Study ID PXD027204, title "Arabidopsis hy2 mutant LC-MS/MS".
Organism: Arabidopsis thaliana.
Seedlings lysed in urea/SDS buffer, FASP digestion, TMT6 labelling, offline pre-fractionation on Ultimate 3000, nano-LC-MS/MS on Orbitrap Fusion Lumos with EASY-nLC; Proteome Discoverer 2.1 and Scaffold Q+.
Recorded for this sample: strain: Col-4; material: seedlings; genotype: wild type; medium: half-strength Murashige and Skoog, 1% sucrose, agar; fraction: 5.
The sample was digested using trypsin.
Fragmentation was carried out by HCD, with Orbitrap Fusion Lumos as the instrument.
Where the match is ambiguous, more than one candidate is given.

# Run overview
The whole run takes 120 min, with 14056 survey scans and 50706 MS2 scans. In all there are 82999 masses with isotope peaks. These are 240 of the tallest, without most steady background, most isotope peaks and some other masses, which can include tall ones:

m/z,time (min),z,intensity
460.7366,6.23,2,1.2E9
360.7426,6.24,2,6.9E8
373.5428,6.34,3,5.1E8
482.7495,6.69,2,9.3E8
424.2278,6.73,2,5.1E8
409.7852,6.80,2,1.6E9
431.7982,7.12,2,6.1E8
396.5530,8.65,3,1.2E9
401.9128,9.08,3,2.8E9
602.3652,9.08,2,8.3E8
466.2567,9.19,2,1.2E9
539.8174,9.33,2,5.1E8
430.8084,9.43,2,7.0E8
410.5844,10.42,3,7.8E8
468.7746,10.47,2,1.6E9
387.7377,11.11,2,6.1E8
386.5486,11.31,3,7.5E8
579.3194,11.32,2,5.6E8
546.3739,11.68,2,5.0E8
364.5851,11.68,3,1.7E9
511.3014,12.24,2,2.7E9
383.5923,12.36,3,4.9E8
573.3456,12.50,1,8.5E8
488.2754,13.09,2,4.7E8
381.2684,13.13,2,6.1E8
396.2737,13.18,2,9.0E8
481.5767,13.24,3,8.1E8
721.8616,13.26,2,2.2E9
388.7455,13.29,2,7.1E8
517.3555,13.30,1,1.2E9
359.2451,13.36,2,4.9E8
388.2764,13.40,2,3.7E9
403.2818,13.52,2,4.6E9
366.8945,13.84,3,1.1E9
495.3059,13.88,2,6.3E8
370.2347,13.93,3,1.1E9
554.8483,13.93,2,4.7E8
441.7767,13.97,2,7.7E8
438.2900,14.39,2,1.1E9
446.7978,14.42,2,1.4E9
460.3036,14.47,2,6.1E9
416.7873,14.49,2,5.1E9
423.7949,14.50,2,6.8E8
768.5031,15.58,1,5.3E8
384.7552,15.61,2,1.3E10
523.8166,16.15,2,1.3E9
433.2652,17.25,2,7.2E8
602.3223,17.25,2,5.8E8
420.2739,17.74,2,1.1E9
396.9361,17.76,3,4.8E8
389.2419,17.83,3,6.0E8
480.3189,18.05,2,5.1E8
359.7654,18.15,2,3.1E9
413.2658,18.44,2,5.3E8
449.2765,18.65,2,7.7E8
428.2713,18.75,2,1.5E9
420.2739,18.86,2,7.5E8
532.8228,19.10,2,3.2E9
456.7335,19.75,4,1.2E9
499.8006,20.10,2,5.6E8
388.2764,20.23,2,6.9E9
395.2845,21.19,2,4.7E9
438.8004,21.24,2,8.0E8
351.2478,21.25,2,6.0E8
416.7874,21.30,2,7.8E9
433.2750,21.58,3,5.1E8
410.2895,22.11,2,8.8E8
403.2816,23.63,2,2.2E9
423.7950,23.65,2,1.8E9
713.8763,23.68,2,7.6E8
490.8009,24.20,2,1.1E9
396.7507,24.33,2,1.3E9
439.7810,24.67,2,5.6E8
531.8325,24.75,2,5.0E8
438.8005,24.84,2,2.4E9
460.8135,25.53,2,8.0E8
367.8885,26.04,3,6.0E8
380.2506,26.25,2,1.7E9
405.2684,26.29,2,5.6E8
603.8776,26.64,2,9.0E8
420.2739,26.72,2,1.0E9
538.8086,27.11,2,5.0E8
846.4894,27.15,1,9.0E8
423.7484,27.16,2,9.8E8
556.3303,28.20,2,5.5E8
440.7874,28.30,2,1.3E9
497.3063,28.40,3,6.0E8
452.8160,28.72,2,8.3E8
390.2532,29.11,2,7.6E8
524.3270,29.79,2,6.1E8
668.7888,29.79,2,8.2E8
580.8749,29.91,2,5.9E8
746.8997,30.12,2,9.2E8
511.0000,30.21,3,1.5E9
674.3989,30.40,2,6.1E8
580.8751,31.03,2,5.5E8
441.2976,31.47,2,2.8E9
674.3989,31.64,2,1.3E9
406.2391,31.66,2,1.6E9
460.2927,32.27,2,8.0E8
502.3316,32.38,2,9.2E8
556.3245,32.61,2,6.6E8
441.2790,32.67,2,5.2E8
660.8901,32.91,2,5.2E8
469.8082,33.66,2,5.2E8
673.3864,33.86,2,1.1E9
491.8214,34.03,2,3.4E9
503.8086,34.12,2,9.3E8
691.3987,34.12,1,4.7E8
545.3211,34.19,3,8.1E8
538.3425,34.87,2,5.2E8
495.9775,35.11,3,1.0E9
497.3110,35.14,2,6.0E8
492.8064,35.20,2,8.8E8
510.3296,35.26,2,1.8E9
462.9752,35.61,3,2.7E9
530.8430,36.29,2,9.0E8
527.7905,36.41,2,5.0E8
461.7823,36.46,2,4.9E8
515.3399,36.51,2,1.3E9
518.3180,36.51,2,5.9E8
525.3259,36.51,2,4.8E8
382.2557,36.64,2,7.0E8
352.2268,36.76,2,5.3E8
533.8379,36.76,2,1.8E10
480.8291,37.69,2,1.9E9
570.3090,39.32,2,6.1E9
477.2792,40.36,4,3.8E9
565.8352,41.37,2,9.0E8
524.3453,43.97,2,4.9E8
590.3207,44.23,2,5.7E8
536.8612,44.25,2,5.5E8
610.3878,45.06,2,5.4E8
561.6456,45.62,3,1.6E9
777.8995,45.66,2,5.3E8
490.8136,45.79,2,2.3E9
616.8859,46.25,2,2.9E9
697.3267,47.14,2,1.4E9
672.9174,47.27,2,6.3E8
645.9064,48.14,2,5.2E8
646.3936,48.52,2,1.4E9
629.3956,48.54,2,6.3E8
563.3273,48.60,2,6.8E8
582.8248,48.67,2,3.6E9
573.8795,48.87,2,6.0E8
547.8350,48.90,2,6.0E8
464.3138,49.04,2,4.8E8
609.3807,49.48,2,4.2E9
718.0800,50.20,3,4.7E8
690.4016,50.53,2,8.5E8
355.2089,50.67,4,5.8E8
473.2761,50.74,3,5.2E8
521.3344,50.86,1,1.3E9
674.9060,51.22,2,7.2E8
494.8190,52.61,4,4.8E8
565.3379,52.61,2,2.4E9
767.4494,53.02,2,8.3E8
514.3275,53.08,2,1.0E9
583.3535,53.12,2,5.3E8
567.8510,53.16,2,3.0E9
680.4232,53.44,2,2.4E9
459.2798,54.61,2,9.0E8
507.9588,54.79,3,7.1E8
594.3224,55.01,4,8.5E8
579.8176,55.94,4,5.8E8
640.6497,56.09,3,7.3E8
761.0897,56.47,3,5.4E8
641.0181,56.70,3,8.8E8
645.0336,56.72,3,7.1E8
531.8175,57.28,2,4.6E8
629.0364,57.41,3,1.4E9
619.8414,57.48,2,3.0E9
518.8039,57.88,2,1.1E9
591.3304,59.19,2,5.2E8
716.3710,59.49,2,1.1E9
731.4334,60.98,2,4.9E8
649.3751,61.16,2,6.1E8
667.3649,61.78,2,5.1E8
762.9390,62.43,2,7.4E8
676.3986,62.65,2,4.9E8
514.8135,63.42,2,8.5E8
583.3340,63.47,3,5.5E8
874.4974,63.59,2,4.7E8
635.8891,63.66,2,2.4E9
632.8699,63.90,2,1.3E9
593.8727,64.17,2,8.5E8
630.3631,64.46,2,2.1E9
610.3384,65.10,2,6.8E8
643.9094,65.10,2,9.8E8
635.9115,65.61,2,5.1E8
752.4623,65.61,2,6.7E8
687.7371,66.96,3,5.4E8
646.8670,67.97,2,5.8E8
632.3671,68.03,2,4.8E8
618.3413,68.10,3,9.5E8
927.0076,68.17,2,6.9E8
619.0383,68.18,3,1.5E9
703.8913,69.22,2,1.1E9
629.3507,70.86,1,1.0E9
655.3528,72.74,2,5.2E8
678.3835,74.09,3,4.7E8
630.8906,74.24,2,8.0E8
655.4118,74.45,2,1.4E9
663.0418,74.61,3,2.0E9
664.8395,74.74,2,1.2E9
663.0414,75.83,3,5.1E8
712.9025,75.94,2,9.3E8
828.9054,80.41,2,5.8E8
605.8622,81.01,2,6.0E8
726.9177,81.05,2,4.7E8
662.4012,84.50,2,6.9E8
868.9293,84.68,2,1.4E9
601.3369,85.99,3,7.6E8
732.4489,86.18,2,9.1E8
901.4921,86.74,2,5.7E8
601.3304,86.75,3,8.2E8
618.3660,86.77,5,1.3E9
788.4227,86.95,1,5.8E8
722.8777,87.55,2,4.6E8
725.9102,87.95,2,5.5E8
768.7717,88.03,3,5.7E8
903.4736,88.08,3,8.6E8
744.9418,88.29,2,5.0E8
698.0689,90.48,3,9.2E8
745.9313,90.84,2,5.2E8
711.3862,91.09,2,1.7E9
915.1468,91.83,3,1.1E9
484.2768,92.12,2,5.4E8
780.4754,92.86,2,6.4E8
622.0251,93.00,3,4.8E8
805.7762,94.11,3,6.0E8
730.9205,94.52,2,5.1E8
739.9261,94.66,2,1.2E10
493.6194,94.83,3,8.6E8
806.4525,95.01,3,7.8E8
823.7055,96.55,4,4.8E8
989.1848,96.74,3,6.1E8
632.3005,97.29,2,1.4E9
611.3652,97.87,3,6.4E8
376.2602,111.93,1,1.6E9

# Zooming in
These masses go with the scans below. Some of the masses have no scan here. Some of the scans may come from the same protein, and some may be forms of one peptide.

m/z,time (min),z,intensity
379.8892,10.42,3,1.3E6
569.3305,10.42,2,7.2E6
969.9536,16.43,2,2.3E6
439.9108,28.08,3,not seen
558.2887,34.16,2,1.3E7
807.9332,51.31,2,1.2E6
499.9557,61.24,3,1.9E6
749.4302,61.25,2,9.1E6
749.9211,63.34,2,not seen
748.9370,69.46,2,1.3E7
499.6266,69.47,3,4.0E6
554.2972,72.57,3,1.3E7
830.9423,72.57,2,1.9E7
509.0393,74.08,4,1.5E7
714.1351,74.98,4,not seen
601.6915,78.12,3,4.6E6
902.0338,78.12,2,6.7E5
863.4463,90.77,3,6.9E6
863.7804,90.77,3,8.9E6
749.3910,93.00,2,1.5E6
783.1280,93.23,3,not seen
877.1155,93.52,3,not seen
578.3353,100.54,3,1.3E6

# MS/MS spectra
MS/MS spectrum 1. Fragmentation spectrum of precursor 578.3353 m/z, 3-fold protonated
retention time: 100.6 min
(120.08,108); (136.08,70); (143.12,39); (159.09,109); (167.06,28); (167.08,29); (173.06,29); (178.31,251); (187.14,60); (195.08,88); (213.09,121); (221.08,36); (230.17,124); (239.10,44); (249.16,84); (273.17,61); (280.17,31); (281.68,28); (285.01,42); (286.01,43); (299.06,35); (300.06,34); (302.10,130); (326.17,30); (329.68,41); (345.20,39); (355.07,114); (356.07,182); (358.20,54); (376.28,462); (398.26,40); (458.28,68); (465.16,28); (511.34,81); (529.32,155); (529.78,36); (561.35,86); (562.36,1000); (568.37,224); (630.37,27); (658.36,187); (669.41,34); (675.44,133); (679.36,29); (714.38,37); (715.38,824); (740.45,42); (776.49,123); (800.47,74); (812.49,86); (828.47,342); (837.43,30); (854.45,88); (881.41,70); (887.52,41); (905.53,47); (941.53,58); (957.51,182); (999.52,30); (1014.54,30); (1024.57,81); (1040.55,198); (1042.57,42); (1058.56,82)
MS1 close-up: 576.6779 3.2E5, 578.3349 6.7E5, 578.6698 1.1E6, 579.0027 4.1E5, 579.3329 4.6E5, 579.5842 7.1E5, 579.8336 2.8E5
Possible sequences:
1. (+229.16)-DIAEGIETLWK(+229.16)	firm, 99%
From: Guanine nucleotide-binding protein alpha-1 subunit (GPA1, P18064)
Peak identities: 159.09 [immonium W], 230.17 [cleaved tag], 273.17 [y2-NH3++], 281.68 [y2++], 345.20 [b1+], 376.28 [y1+], 458.28 [b2+], 529.32 [b3+], 562.36 [y2+], 630.37 [a4+], 658.36 [b4+], 675.44 [y3+], 715.38 [b5+], 776.49 [y4+], 800.47 [a6+], 828.47 [b6+], 887.52 [y5-H2O+], 905.53 [y5+], 957.51 [b7+], 1040.55 [b8-H2O+], 1058.56 [b8+]

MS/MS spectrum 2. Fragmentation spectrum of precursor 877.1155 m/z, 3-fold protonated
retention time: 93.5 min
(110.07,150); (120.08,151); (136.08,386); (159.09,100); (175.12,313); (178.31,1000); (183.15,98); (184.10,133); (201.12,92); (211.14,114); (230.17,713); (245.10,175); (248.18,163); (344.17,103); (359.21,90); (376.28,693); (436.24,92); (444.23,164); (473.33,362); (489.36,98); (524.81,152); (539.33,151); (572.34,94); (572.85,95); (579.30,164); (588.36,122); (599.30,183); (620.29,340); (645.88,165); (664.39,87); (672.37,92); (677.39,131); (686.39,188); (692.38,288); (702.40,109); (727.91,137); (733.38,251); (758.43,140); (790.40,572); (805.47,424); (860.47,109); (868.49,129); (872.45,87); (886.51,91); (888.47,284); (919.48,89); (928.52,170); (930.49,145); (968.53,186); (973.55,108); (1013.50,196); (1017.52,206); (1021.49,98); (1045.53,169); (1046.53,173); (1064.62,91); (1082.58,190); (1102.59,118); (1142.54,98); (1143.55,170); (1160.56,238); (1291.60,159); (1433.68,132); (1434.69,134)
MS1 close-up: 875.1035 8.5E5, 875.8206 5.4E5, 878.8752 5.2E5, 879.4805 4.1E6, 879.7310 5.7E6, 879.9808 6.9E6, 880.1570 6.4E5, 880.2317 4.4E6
Possible sequences:
1. (+229.16)-HMDNLTQQMGLLSPETLDLSR picked at isotope +1	tentative, 50%
2. something unlisted	tentative, 50%
From: Heat stress transcription factor A-1d (HSFA1D, Q9LQM7), if the peptide is right
Peak identities: 110.07 [immonium H], 175.12 [y1+], 230.17 [cleaved tag], 599.30 [b8++], 930.49 [y8+], 1013.50 [b16++], 1017.52 [y9+]

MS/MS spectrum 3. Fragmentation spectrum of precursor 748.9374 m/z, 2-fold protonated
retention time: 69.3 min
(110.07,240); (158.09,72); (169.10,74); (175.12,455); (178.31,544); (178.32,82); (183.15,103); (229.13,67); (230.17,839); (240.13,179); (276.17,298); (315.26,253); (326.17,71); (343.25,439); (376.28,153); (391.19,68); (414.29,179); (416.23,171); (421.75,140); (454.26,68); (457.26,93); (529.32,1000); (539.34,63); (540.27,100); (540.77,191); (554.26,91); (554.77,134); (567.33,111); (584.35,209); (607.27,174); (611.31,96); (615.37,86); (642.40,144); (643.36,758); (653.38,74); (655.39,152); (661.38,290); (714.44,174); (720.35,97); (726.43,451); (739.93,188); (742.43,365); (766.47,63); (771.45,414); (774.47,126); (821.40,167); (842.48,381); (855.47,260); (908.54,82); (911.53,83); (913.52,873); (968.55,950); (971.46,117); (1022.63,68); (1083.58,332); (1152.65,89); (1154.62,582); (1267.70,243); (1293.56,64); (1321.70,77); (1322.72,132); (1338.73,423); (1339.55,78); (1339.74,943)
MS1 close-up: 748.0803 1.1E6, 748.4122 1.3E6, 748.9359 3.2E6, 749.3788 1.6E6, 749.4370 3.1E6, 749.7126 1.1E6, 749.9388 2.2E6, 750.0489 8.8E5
Possible sequences:
1. (+229.16)-LADLEAAPAAVAR	firm, 99%
From: Phosphoenolpyruvate carboxylase 3 (PPC3, Q84VW9) (or a close relative)
Peak identities: 158.09 [y1-NH3+], 169.10 [int. AP], 175.12 [y1+], 229.13 [y2-NH3+], 230.17 [cleaved tag], 240.13 [int. AAP], 315.26 [a1+], 343.25 [b1+], 414.29 [b2+], 529.32 [b3+], 567.33 [y6-NH3+], 584.35 [y6+], 642.40 [b4+], 655.39 [y7+], 726.43 [y8+], 739.93 [prec-H2O++], 771.45 [b5+], 842.48 [b6+], 855.47 [y9+], 913.52 [b7+], 968.55 [y10+], 1083.58 [y11+], 1152.65 [b10+], 1154.62 [y12+]

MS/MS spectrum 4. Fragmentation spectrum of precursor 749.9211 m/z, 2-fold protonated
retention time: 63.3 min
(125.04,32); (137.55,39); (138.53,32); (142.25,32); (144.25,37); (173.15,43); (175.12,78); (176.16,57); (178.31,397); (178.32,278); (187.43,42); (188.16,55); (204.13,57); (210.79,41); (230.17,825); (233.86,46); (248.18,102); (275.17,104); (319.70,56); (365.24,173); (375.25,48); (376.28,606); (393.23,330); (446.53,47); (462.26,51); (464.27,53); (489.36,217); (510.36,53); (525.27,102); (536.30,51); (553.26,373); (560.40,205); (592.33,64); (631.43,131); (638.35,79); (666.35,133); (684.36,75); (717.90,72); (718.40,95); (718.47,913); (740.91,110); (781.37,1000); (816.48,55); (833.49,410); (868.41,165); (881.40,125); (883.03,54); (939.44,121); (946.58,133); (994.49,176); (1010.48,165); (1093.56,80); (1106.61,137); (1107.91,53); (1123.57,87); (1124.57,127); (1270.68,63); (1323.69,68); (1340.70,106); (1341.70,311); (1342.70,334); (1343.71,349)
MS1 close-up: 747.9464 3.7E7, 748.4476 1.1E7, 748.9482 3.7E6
Possible sequences:
1. (+229.16)-YC(+57.02)LN(+0.98)SAALK(+229.16)	firm, 99%
From: Peptide methionine sulfoxide reductase B1, chloroplastic (MSRB1, Q9C8M2)
Peak identities: 230.17 [cleaved tag], 365.24 [a1+], 376.28 [y1+], 393.23 [b1+], 489.36 [y2+], 525.27 [a2+], 553.26 [b2+], 560.40 [y3+], 631.43 [y4+], 638.35 [a3+], 666.35 [b3+], 718.47 [y5+], 740.91 [prec-H2O++], 781.37 [b4+], 833.49 [y6+], 868.41 [b5+], 939.44 [b6+], 946.58 [y7+], 1010.48 [b7+], 1106.61 [y8+], 1123.57 [b8+]

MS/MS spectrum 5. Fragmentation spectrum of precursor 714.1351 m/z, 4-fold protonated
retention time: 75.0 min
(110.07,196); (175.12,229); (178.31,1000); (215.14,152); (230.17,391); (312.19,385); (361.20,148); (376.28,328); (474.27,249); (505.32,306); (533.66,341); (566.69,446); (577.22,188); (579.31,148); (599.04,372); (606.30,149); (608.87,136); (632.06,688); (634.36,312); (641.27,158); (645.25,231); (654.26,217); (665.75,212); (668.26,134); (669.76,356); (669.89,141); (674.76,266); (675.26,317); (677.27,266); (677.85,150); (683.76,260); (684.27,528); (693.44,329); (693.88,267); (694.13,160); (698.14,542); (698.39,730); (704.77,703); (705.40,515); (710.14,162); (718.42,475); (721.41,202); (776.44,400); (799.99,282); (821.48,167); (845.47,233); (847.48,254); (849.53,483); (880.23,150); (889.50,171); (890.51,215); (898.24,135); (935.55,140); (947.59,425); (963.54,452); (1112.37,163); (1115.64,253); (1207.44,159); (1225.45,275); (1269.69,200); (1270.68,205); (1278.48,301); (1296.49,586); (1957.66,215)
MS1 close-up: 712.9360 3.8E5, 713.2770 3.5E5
Possible sequences:
1. (+229.16)-FTAATLEHGM(+15.99)NPPISPK(+229.16)PEWR	good, 90%
From: Phosphoenolpyruvate carboxylase 3 (PPC3, Q84VW9)
Peak identities: 110.07 [immonium H], 175.12 [y1+], 230.17 [cleaved tag], 361.20 [y2+], 579.31 [b9++], 669.89 [y9++], 698.14 [prec-CH4SO++++], 698.39 [prec-CH4SO++++ isotope], 718.42 [y10++], 721.41 [b5+], 963.54 [b7+]
Probably mixed in: (+229.16)-K(+229.16)EEAK(+229.16)PVEVPVLAAAEEK(+229.16) (4+, m/z 714.18): 376.28 [y1+], 505.32 [y2+], 634.36 [y3+], 705.40 [y4+], 776.44 [y5+], 847.48 [y6+]

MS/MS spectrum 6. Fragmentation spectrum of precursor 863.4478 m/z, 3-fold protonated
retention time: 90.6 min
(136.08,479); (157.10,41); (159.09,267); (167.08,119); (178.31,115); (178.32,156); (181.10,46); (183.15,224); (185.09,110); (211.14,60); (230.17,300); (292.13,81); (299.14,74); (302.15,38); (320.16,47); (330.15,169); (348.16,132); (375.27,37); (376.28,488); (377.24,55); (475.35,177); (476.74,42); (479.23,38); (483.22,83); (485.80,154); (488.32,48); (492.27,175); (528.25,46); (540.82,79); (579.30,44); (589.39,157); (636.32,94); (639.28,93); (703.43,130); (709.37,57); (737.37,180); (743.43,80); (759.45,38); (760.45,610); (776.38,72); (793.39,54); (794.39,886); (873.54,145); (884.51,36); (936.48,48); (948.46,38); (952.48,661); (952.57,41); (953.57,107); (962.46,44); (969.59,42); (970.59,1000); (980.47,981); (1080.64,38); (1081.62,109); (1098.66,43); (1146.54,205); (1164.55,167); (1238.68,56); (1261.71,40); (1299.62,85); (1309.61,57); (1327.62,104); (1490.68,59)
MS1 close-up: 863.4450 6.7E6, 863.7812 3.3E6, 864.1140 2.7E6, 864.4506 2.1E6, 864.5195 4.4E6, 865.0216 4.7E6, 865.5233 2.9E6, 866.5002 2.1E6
Possible sequences:
1. (+229.16)-FDSGTGWPSYYQPIGNNVK(+229.16)	firm, 99%
From: Peptide methionine sulfoxide reductase B1, chloroplastic (MSRB1, Q9C8M2)
Peak identities: 136.08 [immonium Y], 157.10 [int. PS-CO], 159.09 [immonium W], 167.08 [int. PS-H2O], 183.15 [int. PI-CO], 185.09 [int. PS], 211.14 [int. PI], 230.17 [cleaved tag], 292.13 [int. YQ], 330.15 [int. PSY-H2O], 348.16 [int. PSY], 376.28 [y1+], 377.24 [b1+], 475.35 [y2+], 485.80 [y7++], 492.27 [b2+], 579.30 [b3+], 589.39 [y3+], 636.32 [b4+], 639.28 [int. PSYYQ], 703.43 [y4+], 709.37 [a5+], 737.37 [b5+], 743.43 [y5-NH3+], 760.45 [y5+], 776.38 [b6-H2O+], 794.39 [b6+], 873.54 [y6+], 952.48 [a7+], 953.57 [y7-NH3+], 962.46 [b7-H2O+], 970.59 [y7+], 980.47 [b7+], 1081.62 [y8-NH3+], 1098.66 [y8+], 1146.54 [b9-H2O+], 1164.55 [b9+], 1261.71 [y9+], 1299.62 [a10+], 1309.61 [b10-H2O+], 1327.62 [b10+], 1490.68 [b11+]

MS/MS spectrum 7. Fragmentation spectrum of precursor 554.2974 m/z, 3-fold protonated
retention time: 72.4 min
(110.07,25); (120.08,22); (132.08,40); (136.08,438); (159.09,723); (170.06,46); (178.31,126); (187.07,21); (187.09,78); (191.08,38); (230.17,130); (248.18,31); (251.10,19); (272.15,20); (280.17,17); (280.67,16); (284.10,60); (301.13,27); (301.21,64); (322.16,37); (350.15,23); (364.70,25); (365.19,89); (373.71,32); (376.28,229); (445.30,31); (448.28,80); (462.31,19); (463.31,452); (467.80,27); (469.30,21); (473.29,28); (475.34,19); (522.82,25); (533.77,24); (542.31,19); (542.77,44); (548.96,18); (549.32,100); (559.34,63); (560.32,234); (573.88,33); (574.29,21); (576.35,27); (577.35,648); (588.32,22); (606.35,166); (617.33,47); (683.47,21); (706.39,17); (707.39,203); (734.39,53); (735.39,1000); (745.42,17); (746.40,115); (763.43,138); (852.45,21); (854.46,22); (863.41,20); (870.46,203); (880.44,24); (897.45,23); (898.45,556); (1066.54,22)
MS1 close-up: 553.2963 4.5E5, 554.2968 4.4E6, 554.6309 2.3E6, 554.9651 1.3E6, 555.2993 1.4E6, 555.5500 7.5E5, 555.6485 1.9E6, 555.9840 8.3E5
Possible sequences:
1. (+229.16)-AFTGEYWNSK(+229.16)	firm, 99%
From: Peptide methionine sulfoxide reductase B1, chloroplastic (MSRB1, Q9C8M2)
Peak identities: 120.08 [immonium F], 136.08 [immonium Y], 159.09 [immonium W], 187.07 [int. GE], 230.17 [cleaved tag], 280.17 [y3-H2O++], 280.67 [y3-NH3++], 301.13 [int. WN], 301.21 [b1+], 322.16 [int. YW-CO], 350.15 [int. YW], 373.71 [y4-NH3++], 376.28 [y1+], 445.30 [y2-H2O+], 448.28 [b2+], 463.31 [y2+], 549.32 [b3+], 559.34 [y3-H2O+], 560.32 [y3-NH3+], 577.35 [y3+], 606.35 [b4+], 707.39 [a5+], 735.39 [b5+], 745.42 [y4-H2O+], 746.40 [y4-NH3+], 763.43 [y4+], 870.46 [a6+], 880.44 [b6-H2O+], 898.45 [b6+]

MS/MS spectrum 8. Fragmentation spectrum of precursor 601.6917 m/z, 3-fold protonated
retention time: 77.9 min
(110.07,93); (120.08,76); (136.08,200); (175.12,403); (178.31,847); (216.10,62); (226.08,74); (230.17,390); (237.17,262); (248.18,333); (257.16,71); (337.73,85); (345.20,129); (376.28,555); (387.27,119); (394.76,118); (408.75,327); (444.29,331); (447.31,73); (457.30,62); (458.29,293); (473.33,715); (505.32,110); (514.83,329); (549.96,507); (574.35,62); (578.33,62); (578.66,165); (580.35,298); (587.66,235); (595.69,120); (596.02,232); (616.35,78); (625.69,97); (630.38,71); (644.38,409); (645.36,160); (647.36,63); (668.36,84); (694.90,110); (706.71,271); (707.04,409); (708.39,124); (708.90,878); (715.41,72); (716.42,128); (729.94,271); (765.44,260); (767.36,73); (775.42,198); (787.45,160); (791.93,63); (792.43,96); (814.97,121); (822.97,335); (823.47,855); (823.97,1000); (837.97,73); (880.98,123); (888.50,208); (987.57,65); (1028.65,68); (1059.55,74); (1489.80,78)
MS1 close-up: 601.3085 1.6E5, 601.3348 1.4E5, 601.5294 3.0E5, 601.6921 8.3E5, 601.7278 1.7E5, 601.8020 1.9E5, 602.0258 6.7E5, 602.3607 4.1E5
Possible sequences:
1. (+229.16)-DK(+229.16)NVLMQELVR	firm, 99%
From: Heat stress transcription factor A-1d (HSFA1D, Q9LQM7) (or a close relative)
Peak identities: 175.12 [y1+], 230.17 [cleaved tag], 257.16 [y2-NH3+], 345.20 [b1+], 387.27 [y3+], 408.75 [b3++], 458.29 [b4++], 514.83 [b5++], 580.35 [b6++], 595.69 [prec-H2O+++], 596.02 [prec-NH3+++], 644.38 [y5+], 708.90 [b8++], 729.94 [y10++], 765.44 [b9++], 775.42 [y6+], 814.97 [b10++], 888.50 [y7+], 987.57 [y8+], 1028.65 [b5+]

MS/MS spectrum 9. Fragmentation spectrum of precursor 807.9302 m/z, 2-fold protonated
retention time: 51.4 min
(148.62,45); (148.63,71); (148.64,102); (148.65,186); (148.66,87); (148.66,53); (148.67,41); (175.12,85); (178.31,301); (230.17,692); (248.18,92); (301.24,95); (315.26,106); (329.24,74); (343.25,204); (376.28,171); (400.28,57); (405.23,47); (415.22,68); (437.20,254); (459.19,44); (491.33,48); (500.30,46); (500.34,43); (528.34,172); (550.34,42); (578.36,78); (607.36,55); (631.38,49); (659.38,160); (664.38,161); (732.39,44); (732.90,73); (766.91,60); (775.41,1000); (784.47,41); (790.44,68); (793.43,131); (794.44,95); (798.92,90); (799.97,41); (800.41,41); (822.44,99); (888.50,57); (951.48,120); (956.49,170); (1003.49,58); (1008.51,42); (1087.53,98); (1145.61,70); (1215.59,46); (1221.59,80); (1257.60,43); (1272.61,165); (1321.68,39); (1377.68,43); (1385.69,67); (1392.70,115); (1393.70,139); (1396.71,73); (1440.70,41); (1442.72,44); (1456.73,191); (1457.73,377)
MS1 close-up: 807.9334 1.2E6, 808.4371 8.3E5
Possible sequences:
1. (+229.16)-LGQMYEGGSSK(+229.16)	firm, 99%
From: Protein TIFY 8 (TIFY8, Q84MB2)
Peak identities: 230.17 [cleaved tag], 315.26 [a1+], 343.25 [b1+], 376.28 [y1+], 400.28 [b2+], 500.34 [a3+], 528.34 [b3+], 550.34 [y3+], 607.36 [y4+], 631.38 [a4+], 659.38 [b4+], 664.38 [y5+], 775.41 [y6-H2O+], 793.43 [y6+], 794.44 [a5+], 798.92 [prec-H2O++], 822.44 [b5+], 951.48 [b6+], 956.49 [y7+], 1008.51 [b7+], 1087.53 [y8+], 1215.59 [y9+], 1221.59 [b10-H2O+], 1272.61 [y10+]

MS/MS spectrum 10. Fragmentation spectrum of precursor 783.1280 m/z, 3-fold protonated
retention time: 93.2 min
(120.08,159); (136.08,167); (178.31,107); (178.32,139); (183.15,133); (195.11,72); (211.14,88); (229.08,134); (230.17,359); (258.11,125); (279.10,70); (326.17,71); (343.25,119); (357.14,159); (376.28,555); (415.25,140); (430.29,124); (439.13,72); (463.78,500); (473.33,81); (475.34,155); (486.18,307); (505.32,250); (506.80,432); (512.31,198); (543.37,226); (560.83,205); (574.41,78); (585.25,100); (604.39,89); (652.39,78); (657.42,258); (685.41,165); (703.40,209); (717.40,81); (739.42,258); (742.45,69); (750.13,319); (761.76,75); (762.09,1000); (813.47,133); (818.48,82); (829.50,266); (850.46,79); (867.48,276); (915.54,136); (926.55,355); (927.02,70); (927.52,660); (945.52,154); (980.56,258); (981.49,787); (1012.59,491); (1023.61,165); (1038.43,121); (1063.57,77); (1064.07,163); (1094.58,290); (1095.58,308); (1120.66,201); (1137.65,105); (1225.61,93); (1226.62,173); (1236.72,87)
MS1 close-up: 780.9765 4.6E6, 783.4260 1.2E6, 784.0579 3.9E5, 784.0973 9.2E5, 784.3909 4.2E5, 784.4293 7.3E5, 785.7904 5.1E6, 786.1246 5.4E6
Possible sequences:
1. (+229.16)-LNLDQNPLVVPPDEVVK(+229.16)	firm, 99%
From: Plant intracellular Ras-group-related LRR protein 1 (PIRL1, Q9FFJ3)
Peak identities: 230.17 [cleaved tag], 343.25 [b1+], 376.28 [y1+], 475.34 [y2+], 506.80 [y7++], 574.41 [y3+], 657.42 [a4+], 685.41 [b4+], 813.47 [b5+], 818.48 [y5+], 915.54 [y6+], 927.52 [b6+], 1012.59 [y7+], 1137.65 [b8+], 1236.72 [b9+]

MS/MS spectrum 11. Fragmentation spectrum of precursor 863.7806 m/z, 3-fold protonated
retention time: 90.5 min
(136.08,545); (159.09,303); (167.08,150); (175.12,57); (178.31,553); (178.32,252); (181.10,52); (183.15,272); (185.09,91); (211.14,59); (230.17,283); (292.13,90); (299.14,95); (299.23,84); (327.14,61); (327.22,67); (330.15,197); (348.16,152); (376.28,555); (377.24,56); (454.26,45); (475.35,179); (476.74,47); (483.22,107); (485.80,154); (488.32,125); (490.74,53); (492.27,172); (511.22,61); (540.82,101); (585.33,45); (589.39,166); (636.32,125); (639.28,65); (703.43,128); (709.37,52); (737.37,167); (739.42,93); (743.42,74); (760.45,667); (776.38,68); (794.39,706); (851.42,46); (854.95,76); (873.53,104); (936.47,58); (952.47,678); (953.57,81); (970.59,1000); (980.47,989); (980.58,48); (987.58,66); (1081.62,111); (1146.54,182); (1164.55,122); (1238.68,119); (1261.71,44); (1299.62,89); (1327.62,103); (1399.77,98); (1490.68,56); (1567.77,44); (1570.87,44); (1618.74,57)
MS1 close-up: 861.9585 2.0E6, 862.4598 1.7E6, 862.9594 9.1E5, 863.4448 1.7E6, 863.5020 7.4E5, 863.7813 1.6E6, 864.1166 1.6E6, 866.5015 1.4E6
Possible sequences:
1. (+229.16)-FDSGTGWPSYYQPIGNNVK(+229.16) picked at isotope +1	firm, 99%
From: Peptide methionine sulfoxide reductase B1, chloroplastic (MSRB1, Q9C8M2)
Peak identities: 136.08 [immonium Y], 159.09 [immonium W], 167.08 [int. PS-H2O], 183.15 [int. PI-CO], 185.09 [int. PS], 211.14 [int. PI], 230.17 [cleaved tag], 292.13 [int. YQ], 299.14 [int. YY-CO], 327.14 [int. YY], 330.15 [int. PSY-H2O], 348.16 [int. PSY], 376.28 [y1+], 377.24 [b1+], 475.35 [y2+], 485.80 [y7++], 492.27 [b2+], 511.22 [int. PSYY], 589.39 [y3+], 636.32 [b4+], 639.28 [int. PSYYQ], 703.43 [y4+], 709.37 [a5+], 737.37 [b5+], 743.42 [y5-NH3+], 760.45 [y5+], 776.38 [b6-H2O+], 794.39 [b6+], 873.53 [y6+], 952.47 [a7+], 953.57 [y7-NH3+], 970.59 [y7+], 980.47 [b7+], 1081.62 [y8-NH3+], 1146.54 [b9-H2O+], 1164.55 [b9+], 1261.71 [y9+], 1299.62 [a10+], 1327.62 [b10+], 1490.68 [b11+], 1618.74 [b12+]

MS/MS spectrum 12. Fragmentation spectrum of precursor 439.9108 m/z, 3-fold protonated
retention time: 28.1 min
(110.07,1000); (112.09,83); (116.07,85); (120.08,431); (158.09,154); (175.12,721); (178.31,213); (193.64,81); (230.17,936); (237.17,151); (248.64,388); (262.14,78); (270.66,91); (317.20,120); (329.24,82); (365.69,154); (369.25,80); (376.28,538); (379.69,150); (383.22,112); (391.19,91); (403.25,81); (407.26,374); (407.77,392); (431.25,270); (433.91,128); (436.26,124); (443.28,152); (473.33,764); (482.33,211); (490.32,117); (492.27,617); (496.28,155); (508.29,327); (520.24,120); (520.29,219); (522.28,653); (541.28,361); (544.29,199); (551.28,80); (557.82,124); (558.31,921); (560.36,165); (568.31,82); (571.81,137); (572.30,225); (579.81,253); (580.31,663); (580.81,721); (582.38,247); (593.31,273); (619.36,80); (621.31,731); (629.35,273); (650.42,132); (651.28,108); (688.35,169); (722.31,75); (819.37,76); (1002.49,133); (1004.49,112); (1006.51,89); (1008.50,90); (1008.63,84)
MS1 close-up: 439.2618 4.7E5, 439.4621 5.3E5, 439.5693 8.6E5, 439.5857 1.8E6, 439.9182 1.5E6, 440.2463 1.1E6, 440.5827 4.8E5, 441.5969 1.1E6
Possible sequences:
1. (+229.16)-RLPAMESER	good, 90%
From: COP9 signalosome complex subunit 6a (CSN6A, Q8W206)
Peak identities: 112.09 [immonium R-NH3], 158.09 [y1-NH3+], 175.12 [y1+], 193.64 [b1++], 230.17 [cleaved tag], 391.19 [y3+], 433.91 [prec-H2O+++], 482.33 [b2-NH3+], 520.24 [y4+], 572.30 [b8++], 650.42 [b4-NH3+], 651.28 [y5+], 722.31 [y6+], 819.37 [y7+]

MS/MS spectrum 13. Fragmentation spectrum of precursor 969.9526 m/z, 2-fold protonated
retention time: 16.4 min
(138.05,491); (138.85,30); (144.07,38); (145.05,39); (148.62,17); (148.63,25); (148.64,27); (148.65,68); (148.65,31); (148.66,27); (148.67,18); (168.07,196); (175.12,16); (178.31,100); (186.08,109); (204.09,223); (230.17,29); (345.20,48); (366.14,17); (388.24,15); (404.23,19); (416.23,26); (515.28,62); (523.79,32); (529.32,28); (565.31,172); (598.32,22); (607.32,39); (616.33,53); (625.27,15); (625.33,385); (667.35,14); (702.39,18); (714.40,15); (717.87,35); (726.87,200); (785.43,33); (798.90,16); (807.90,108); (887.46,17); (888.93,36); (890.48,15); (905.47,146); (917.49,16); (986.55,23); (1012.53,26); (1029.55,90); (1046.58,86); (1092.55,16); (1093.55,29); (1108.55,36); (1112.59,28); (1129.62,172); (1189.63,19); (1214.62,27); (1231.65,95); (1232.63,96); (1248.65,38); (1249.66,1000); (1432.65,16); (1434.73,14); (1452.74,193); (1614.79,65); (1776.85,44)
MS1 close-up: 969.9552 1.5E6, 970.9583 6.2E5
Possible sequences:
1. (+229.16)-DALN(+892.32)ATGR	good, 90%
From: Alpha-galactosidase 3 (AGAL3, Q8VXZ7)
Peak identities: 138.05 [oxonium HexNAc fragment], 144.07 [oxonium HexNAc fragment], 168.07 [oxonium HexNAc-2H2O], 175.12 [y1+], 186.08 [oxonium HexNAc-H2O], 204.09 [oxonium HexNAc], 230.17 [cleaved tag], 345.20 [b1+], 366.14 [oxonium HexHexNAc], 388.24 [a2+], 404.23 [y4+], 416.23 [b2+], 523.79 [Y0++], 529.32 [b3+], 625.33 [Y1++], 702.39 [y7+], 714.40 [b5+], 726.87 [Y2++], 807.90 [Y3++], 888.93 [Y4++], 1046.58 [Y0+], 1249.66 [Y1+], 1452.74 [Y2+], 1614.79 [Y3+], 1776.85 [Y4+]

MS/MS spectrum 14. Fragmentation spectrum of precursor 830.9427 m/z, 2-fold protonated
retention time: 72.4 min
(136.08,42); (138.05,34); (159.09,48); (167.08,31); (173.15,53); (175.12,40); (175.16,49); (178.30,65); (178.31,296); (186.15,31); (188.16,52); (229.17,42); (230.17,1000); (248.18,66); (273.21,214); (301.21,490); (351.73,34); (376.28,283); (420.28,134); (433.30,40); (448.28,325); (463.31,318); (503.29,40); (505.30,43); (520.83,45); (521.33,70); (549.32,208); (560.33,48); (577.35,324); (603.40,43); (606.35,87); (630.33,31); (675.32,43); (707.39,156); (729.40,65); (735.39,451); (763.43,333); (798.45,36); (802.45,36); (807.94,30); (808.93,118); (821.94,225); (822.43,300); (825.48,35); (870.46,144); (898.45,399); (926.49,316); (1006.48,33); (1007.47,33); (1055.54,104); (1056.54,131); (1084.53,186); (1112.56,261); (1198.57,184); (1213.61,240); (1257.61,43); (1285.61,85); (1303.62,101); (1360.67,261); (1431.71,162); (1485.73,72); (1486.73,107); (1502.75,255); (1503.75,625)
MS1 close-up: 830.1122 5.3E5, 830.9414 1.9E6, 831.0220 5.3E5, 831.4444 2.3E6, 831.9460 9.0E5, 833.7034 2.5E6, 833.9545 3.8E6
The same neutral mass as scan 7, in a different charge state and at about the same time. Shared peaks include that scan's b3+, b4+, b5+, b6+, y1+, y2+, y3+ and y4+.
Possible sequences:
1. (+229.16)-AFTGEYWNSK(+229.16)	firm, 99%
From: Peptide methionine sulfoxide reductase B1, chloroplastic (MSRB1, Q9C8M2)
Peak identities: 136.08 [immonium Y], 159.09 [immonium W], 230.17 [cleaved tag], 273.21 [a1+], 301.21 [b1+], 376.28 [y1+], 420.28 [a2+], 448.28 [b2+], 463.31 [y2+], 521.33 [a3+], 549.32 [b3+], 560.33 [y3-NH3+], 577.35 [y3+], 606.35 [b4+], 707.39 [a5+], 735.39 [b5+], 763.43 [y4+], 821.94 [prec-H2O++], 822.43 [prec-NH3++], 870.46 [a6+], 898.45 [b6+], 926.49 [y5+], 1055.54 [y6+], 1056.54 [a7+], 1084.53 [b7+], 1112.56 [y7+], 1198.57 [b8+], 1213.61 [y8+], 1257.61 [a9+], 1285.61 [b9+], 1360.67 [y9+]

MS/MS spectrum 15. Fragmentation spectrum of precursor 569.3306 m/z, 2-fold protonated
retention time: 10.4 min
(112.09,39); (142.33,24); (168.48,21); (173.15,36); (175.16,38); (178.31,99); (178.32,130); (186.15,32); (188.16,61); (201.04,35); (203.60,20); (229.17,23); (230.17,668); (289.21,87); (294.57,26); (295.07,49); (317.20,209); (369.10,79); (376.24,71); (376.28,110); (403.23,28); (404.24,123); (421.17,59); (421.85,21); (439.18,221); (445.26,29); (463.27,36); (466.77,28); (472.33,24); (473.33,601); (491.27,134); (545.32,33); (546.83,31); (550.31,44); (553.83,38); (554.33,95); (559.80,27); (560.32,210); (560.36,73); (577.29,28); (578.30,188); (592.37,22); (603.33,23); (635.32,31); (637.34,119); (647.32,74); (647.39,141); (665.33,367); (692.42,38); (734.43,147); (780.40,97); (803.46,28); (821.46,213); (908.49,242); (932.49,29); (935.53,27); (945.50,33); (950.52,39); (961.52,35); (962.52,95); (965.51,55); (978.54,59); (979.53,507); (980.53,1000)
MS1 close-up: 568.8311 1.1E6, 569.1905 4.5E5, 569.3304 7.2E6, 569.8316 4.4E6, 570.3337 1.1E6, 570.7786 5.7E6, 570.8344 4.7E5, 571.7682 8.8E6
Possible sequences:
1. (+229.16)-SSSSSPK(+229.16)	firm, 99%
From: Peptide methionine sulfoxide reductase B1, chloroplastic (MSRB1, Q9C8M2) (or a close relative)
Peak identities: 230.17 [cleaved tag], 289.21 [a1+], 317.20 [b1+], 376.24 [a2+], 376.28 [y1+], 404.24 [b2+], 463.27 [a3+], 473.33 [y2+], 491.27 [b3+], 550.31 [a4+], 560.32 [prec-H2O++], 560.36 [y3+], 578.30 [b4+], 637.34 [a5+], 647.32 [b5-H2O+], 647.39 [y4+], 665.33 [b5+], 734.43 [y5+], 821.46 [y6+]

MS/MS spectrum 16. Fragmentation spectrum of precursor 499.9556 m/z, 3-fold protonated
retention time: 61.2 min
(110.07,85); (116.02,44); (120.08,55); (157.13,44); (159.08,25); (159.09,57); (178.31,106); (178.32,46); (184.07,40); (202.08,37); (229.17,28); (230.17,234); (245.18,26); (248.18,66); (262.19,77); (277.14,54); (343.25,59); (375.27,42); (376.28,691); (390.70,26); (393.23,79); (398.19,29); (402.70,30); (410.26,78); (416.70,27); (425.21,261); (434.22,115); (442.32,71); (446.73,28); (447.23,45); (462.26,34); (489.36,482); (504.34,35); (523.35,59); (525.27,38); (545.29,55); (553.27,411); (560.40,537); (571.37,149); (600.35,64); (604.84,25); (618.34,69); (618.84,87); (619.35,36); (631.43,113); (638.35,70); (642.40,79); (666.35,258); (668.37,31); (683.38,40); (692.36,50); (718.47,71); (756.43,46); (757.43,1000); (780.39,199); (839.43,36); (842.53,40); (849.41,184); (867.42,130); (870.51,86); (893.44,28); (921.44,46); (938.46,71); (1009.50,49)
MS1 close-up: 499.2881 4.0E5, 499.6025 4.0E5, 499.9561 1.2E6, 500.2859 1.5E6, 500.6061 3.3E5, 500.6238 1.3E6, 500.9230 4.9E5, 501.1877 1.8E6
Compared with scan 4, this peptide measures about 0.98 Da lighter. Recurring here: that scan's b1+, b2+, b3+, y1+, y2+, y3+, y4+ and y5+. Shifted by that mass: scan 4's b4+ to 780.39, b5+ to 867.42, b6+ to 938.46, b7+ to 1009.50.
Possible sequences:
1. (+229.16)-YC(+57.02)LNSAALK(+229.16)	firm, 99%
From: Peptide methionine sulfoxide reductase B1, chloroplastic (MSRB1, Q9C8M2)
Peak identities: 159.08 [int. SA], 184.07 [int. NS-H2O], 202.08 [int. NS], 230.17 [cleaved tag], 245.18 [y2++], 376.28 [y1+], 393.23 [b1+], 489.36 [y2+], 525.27 [a2+], 553.27 [b2+], 560.40 [y3+], 631.43 [y4+], 638.35 [a3+], 666.35 [b3+], 718.47 [y5+], 780.39 [b4+], 839.43 [a5+], 849.41 [b5-H2O+], 867.42 [b5+], 921.44 [b6-NH3+], 938.46 [b6+], 1009.50 [b7+]

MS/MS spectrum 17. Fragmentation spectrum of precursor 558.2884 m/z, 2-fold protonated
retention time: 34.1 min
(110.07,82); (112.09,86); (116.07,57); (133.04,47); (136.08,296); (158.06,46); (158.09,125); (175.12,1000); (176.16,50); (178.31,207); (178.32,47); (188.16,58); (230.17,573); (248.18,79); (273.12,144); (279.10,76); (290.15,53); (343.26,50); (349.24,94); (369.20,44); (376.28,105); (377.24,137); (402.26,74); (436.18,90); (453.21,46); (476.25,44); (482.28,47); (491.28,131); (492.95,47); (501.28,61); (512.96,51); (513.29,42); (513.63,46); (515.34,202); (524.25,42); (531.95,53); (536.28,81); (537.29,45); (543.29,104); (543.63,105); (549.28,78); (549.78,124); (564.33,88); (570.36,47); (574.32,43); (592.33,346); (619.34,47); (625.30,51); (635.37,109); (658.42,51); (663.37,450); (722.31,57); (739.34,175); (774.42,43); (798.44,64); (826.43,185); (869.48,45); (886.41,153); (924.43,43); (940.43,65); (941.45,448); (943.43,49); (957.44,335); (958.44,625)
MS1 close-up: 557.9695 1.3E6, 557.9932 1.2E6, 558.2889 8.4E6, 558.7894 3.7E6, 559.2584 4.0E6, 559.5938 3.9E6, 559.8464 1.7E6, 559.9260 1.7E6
Possible sequences:
1. (+229.16)-FNTAYDR	firm, 99%
From: COP9 signalosome complex subunit 6a (CSN6A, Q8W206)
Peak identities: 112.09 [immonium R-NH3], 136.08 [immonium Y], 158.09 [y1-NH3+], 175.12 [y1+], 230.17 [cleaved tag], 273.12 [y2-NH3+], 279.10 [int. YD], 290.15 [y2+], 349.24 [a1+], 377.24 [b1+], 436.18 [y3-NH3+], 453.21 [y3+], 491.28 [b2+], 524.25 [y4+], 549.28 [prec-H2O++], 549.78 [prec-NH3++], 564.33 [a3+], 574.32 [b3-H2O+], 592.33 [b3+], 625.30 [y5+], 635.37 [a4+], 663.37 [b4+], 722.31 [y6-NH3+], 739.34 [y6+], 798.44 [a5+], 826.43 [b5+], 924.43 [b6-NH3+], 941.45 [b6+]

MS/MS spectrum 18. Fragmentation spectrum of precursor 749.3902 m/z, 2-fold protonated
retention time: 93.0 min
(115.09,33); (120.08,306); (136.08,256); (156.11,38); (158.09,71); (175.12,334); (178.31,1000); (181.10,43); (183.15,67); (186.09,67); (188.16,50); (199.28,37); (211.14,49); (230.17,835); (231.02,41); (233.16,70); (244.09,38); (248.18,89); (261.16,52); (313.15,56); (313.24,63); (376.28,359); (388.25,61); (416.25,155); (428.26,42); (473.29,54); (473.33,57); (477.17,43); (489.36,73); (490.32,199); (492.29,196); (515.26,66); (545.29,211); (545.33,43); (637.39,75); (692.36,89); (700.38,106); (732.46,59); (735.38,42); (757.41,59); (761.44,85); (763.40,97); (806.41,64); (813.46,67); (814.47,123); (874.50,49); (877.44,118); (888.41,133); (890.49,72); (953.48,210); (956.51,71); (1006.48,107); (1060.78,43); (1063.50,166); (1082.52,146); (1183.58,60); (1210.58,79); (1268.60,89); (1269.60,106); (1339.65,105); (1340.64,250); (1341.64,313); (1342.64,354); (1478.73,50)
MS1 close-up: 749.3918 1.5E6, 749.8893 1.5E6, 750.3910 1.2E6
Possible sequences:
1. (+229.16)-WEFANEGFLR	firm, 99%
From: Heat stress transcription factor A-1d (HSFA1D, Q9LQM7) (or a close relative)
Peak identities: 120.08 [immonium F], 158.09 [y1-NH3+], 175.12 [y1+], 230.17 [cleaved tag], 388.25 [a1+], 416.25 [b1+], 492.29 [y4+], 545.29 [b2+], 692.36 [b3+], 735.38 [y6+], 763.40 [b4+], 806.41 [y7+], 877.44 [b5+], 953.48 [y8+], 1006.48 [b6+], 1063.50 [b7+], 1082.52 [y9+], 1210.58 [b8+]

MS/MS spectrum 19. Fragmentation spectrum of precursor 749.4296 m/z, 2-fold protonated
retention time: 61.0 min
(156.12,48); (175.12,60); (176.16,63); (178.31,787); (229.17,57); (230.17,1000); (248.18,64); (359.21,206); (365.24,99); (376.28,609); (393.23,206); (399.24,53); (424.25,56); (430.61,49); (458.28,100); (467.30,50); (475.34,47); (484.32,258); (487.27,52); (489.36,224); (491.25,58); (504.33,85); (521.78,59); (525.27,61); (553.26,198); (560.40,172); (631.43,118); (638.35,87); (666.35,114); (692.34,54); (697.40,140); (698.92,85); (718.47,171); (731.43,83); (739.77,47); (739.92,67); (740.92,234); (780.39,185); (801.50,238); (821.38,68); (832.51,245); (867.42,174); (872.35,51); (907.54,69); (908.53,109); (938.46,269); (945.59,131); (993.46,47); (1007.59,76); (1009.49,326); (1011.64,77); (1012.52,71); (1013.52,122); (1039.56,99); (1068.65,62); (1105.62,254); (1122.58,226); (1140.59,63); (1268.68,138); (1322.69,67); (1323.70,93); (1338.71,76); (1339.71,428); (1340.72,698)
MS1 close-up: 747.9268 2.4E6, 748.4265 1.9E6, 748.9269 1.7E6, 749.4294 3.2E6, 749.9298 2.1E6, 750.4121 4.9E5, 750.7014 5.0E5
The same neutral mass as scan 16, in a different charge state and at about the same time. Shared peaks include scan 16's b5+, b6+, b7+, y1+, y2+, y3+, y4+ and y5+.
Possible sequences:
1. (+229.16)-YC(+57.02)LNSAALK(+229.16)	firm, 99%
From: Peptide methionine sulfoxide reductase B1, chloroplastic (MSRB1, Q9C8M2)
Peak identities: 230.17 [cleaved tag], 365.24 [a1+], 376.28 [y1+], 393.23 [b1+], 489.36 [y2+], 525.27 [a2+], 553.26 [b2+], 560.40 [y3+], 631.43 [y4+], 638.35 [a3+], 666.35 [b3+], 718.47 [y5+], 740.92 [prec-NH3++], 780.39 [b4+], 832.51 [y6+], 867.42 [b5+], 938.46 [b6+], 945.59 [y7+], 1009.49 [b7+], 1105.62 [y8+], 1122.58 [b8+]

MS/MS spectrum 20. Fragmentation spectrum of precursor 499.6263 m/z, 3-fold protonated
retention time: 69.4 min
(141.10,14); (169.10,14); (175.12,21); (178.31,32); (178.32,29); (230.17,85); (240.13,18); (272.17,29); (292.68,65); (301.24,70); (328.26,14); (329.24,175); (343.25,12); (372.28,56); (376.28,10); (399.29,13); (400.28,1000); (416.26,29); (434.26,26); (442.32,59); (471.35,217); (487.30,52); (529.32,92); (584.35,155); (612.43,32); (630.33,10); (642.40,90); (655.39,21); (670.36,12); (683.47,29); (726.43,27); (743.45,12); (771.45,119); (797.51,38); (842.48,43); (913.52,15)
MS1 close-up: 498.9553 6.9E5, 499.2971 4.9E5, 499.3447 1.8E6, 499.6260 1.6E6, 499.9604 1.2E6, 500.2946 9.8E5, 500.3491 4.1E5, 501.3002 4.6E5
Same neutral mass as scan 3, at another charge and at about the same time. Shared peaks include scan 3's b4+, b5+, b6+, b7+, y1+, y6+, y7+ and y8+.
Possible sequences:
1. (+229.16)-LADLEAAPAAVAR	firm, 99%
From: Phosphoenolpyruvate carboxylase 3 (PPC3, Q84VW9) (or a close relative)
Peak identities: 175.12 [y1+], 230.17 [cleaved tag], 240.13 [int. AAP], 292.68 [y6++], 343.25 [b1+], 416.26 [y4+], 487.30 [y5+], 529.32 [b3+], 584.35 [y6+], 642.40 [b4+], 655.39 [y7+], 726.43 [y8+], 743.45 [a5+], 771.45 [b5+], 842.48 [b6+], 913.52 [b7+]

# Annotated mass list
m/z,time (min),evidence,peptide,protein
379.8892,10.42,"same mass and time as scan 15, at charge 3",(+229.16)-SSSSSPK(+229.16),MSRB1 (or a close relative)
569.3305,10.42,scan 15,(+229.16)-SSSSSPK(+229.16),MSRB1 (or a close relative)
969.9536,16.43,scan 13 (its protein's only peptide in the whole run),(+229.16)-DALN(+892.32)ATGR,AGAL3 (rests on one peptide)
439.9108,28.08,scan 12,(+229.16)-RLPAMESER,CSN6A
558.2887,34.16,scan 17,(+229.16)-FNTAYDR,CSN6A
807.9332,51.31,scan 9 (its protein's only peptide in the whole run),(+229.16)-LGQMYEGGSSK(+229.16),TIFY8 (rests on one peptide)
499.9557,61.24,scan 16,(+229.16)-YC(+57.02)LNSAALK(+229.16),MSRB1
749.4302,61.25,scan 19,(+229.16)-YC(+57.02)LNSAALK(+229.16),MSRB1
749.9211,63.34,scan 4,(+229.16)-YC(+57.02)LN(+0.98)SAALK(+229.16),MSRB1
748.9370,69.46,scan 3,(+229.16)-LADLEAAPAAVAR,PPC3 (or a close relative)
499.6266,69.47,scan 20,(+229.16)-LADLEAAPAAVAR,PPC3 (or a close relative)
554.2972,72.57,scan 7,(+229.16)-AFTGEYWNSK(+229.16),MSRB1
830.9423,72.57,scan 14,(+229.16)-AFTGEYWNSK(+229.16),MSRB1
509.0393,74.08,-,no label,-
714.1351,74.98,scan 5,(+229.16)-FTAATLEHGM(+15.99)NPPISPK(+229.16)PEWR,PPC3
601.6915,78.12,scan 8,(+229.16)-DK(+229.16)NVLMQELVR,HSFA1D (or a close relative)
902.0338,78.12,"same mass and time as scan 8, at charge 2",(+229.16)-DK(+229.16)NVLMQELVR,HSFA1D (or a close relative)
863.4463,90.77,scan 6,(+229.16)-FDSGTGWPSYYQPIGNNVK(+229.16),MSRB1
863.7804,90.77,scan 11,(+229.16)-FDSGTGWPSYYQPIGNNVK(+229.16) picked at isotope +1,MSRB1
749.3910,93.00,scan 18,(+229.16)-WEFANEGFLR,HSFA1D (or a close relative)
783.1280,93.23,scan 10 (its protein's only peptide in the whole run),(+229.16)-LNLDQNPLVVPPDEVVK(+229.16),PIRL1 (rests on one peptide)
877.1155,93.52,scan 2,(+229.16)-HMDNLTQQMGLLSPETLDLSR picked at isotope +1 (uncertain),"HSFA1D, if the peptide is right"
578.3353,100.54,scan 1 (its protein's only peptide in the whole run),(+229.16)-DIAEGIETLWK(+229.16),GPA1 (rests on one peptide)

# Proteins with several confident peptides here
- Scans 3, 5 and 20: 2 peptides of Phosphoenolpyruvate carboxylase 3 (PPC3, Q84VW9). These scans cover residues 565-577 and 691-711 of its 968 residues. 1 of the peptides could also come from a close relative.
- Scans 4, 6, 7, 11, 14, 15, 16 and 19: 4 peptides of Peptide methionine sulfoxide reductase B1, chloroplastic (MSRB1, Q9C8M2). These scans cover residues 52-58, 98-107, 128-146 and 185-193 of its 202 residues. 1 of the peptides could also come from a close relative.
- Scans 8 and 18: 2 peptides of Heat stress transcription factor A-1d (HSFA1D, Q9LQM7). These scans cover residues 106-115 and 171-181 of its 485 residues. Each could also come from a close relative. Scan 2 may belong here too.
- Scans 12 and 17: 2 peptides of COP9 signalosome complex subunit 6a (CSN6A, Q8W206). These scans cover residues 257-265 and 300-306 of its 317 residues.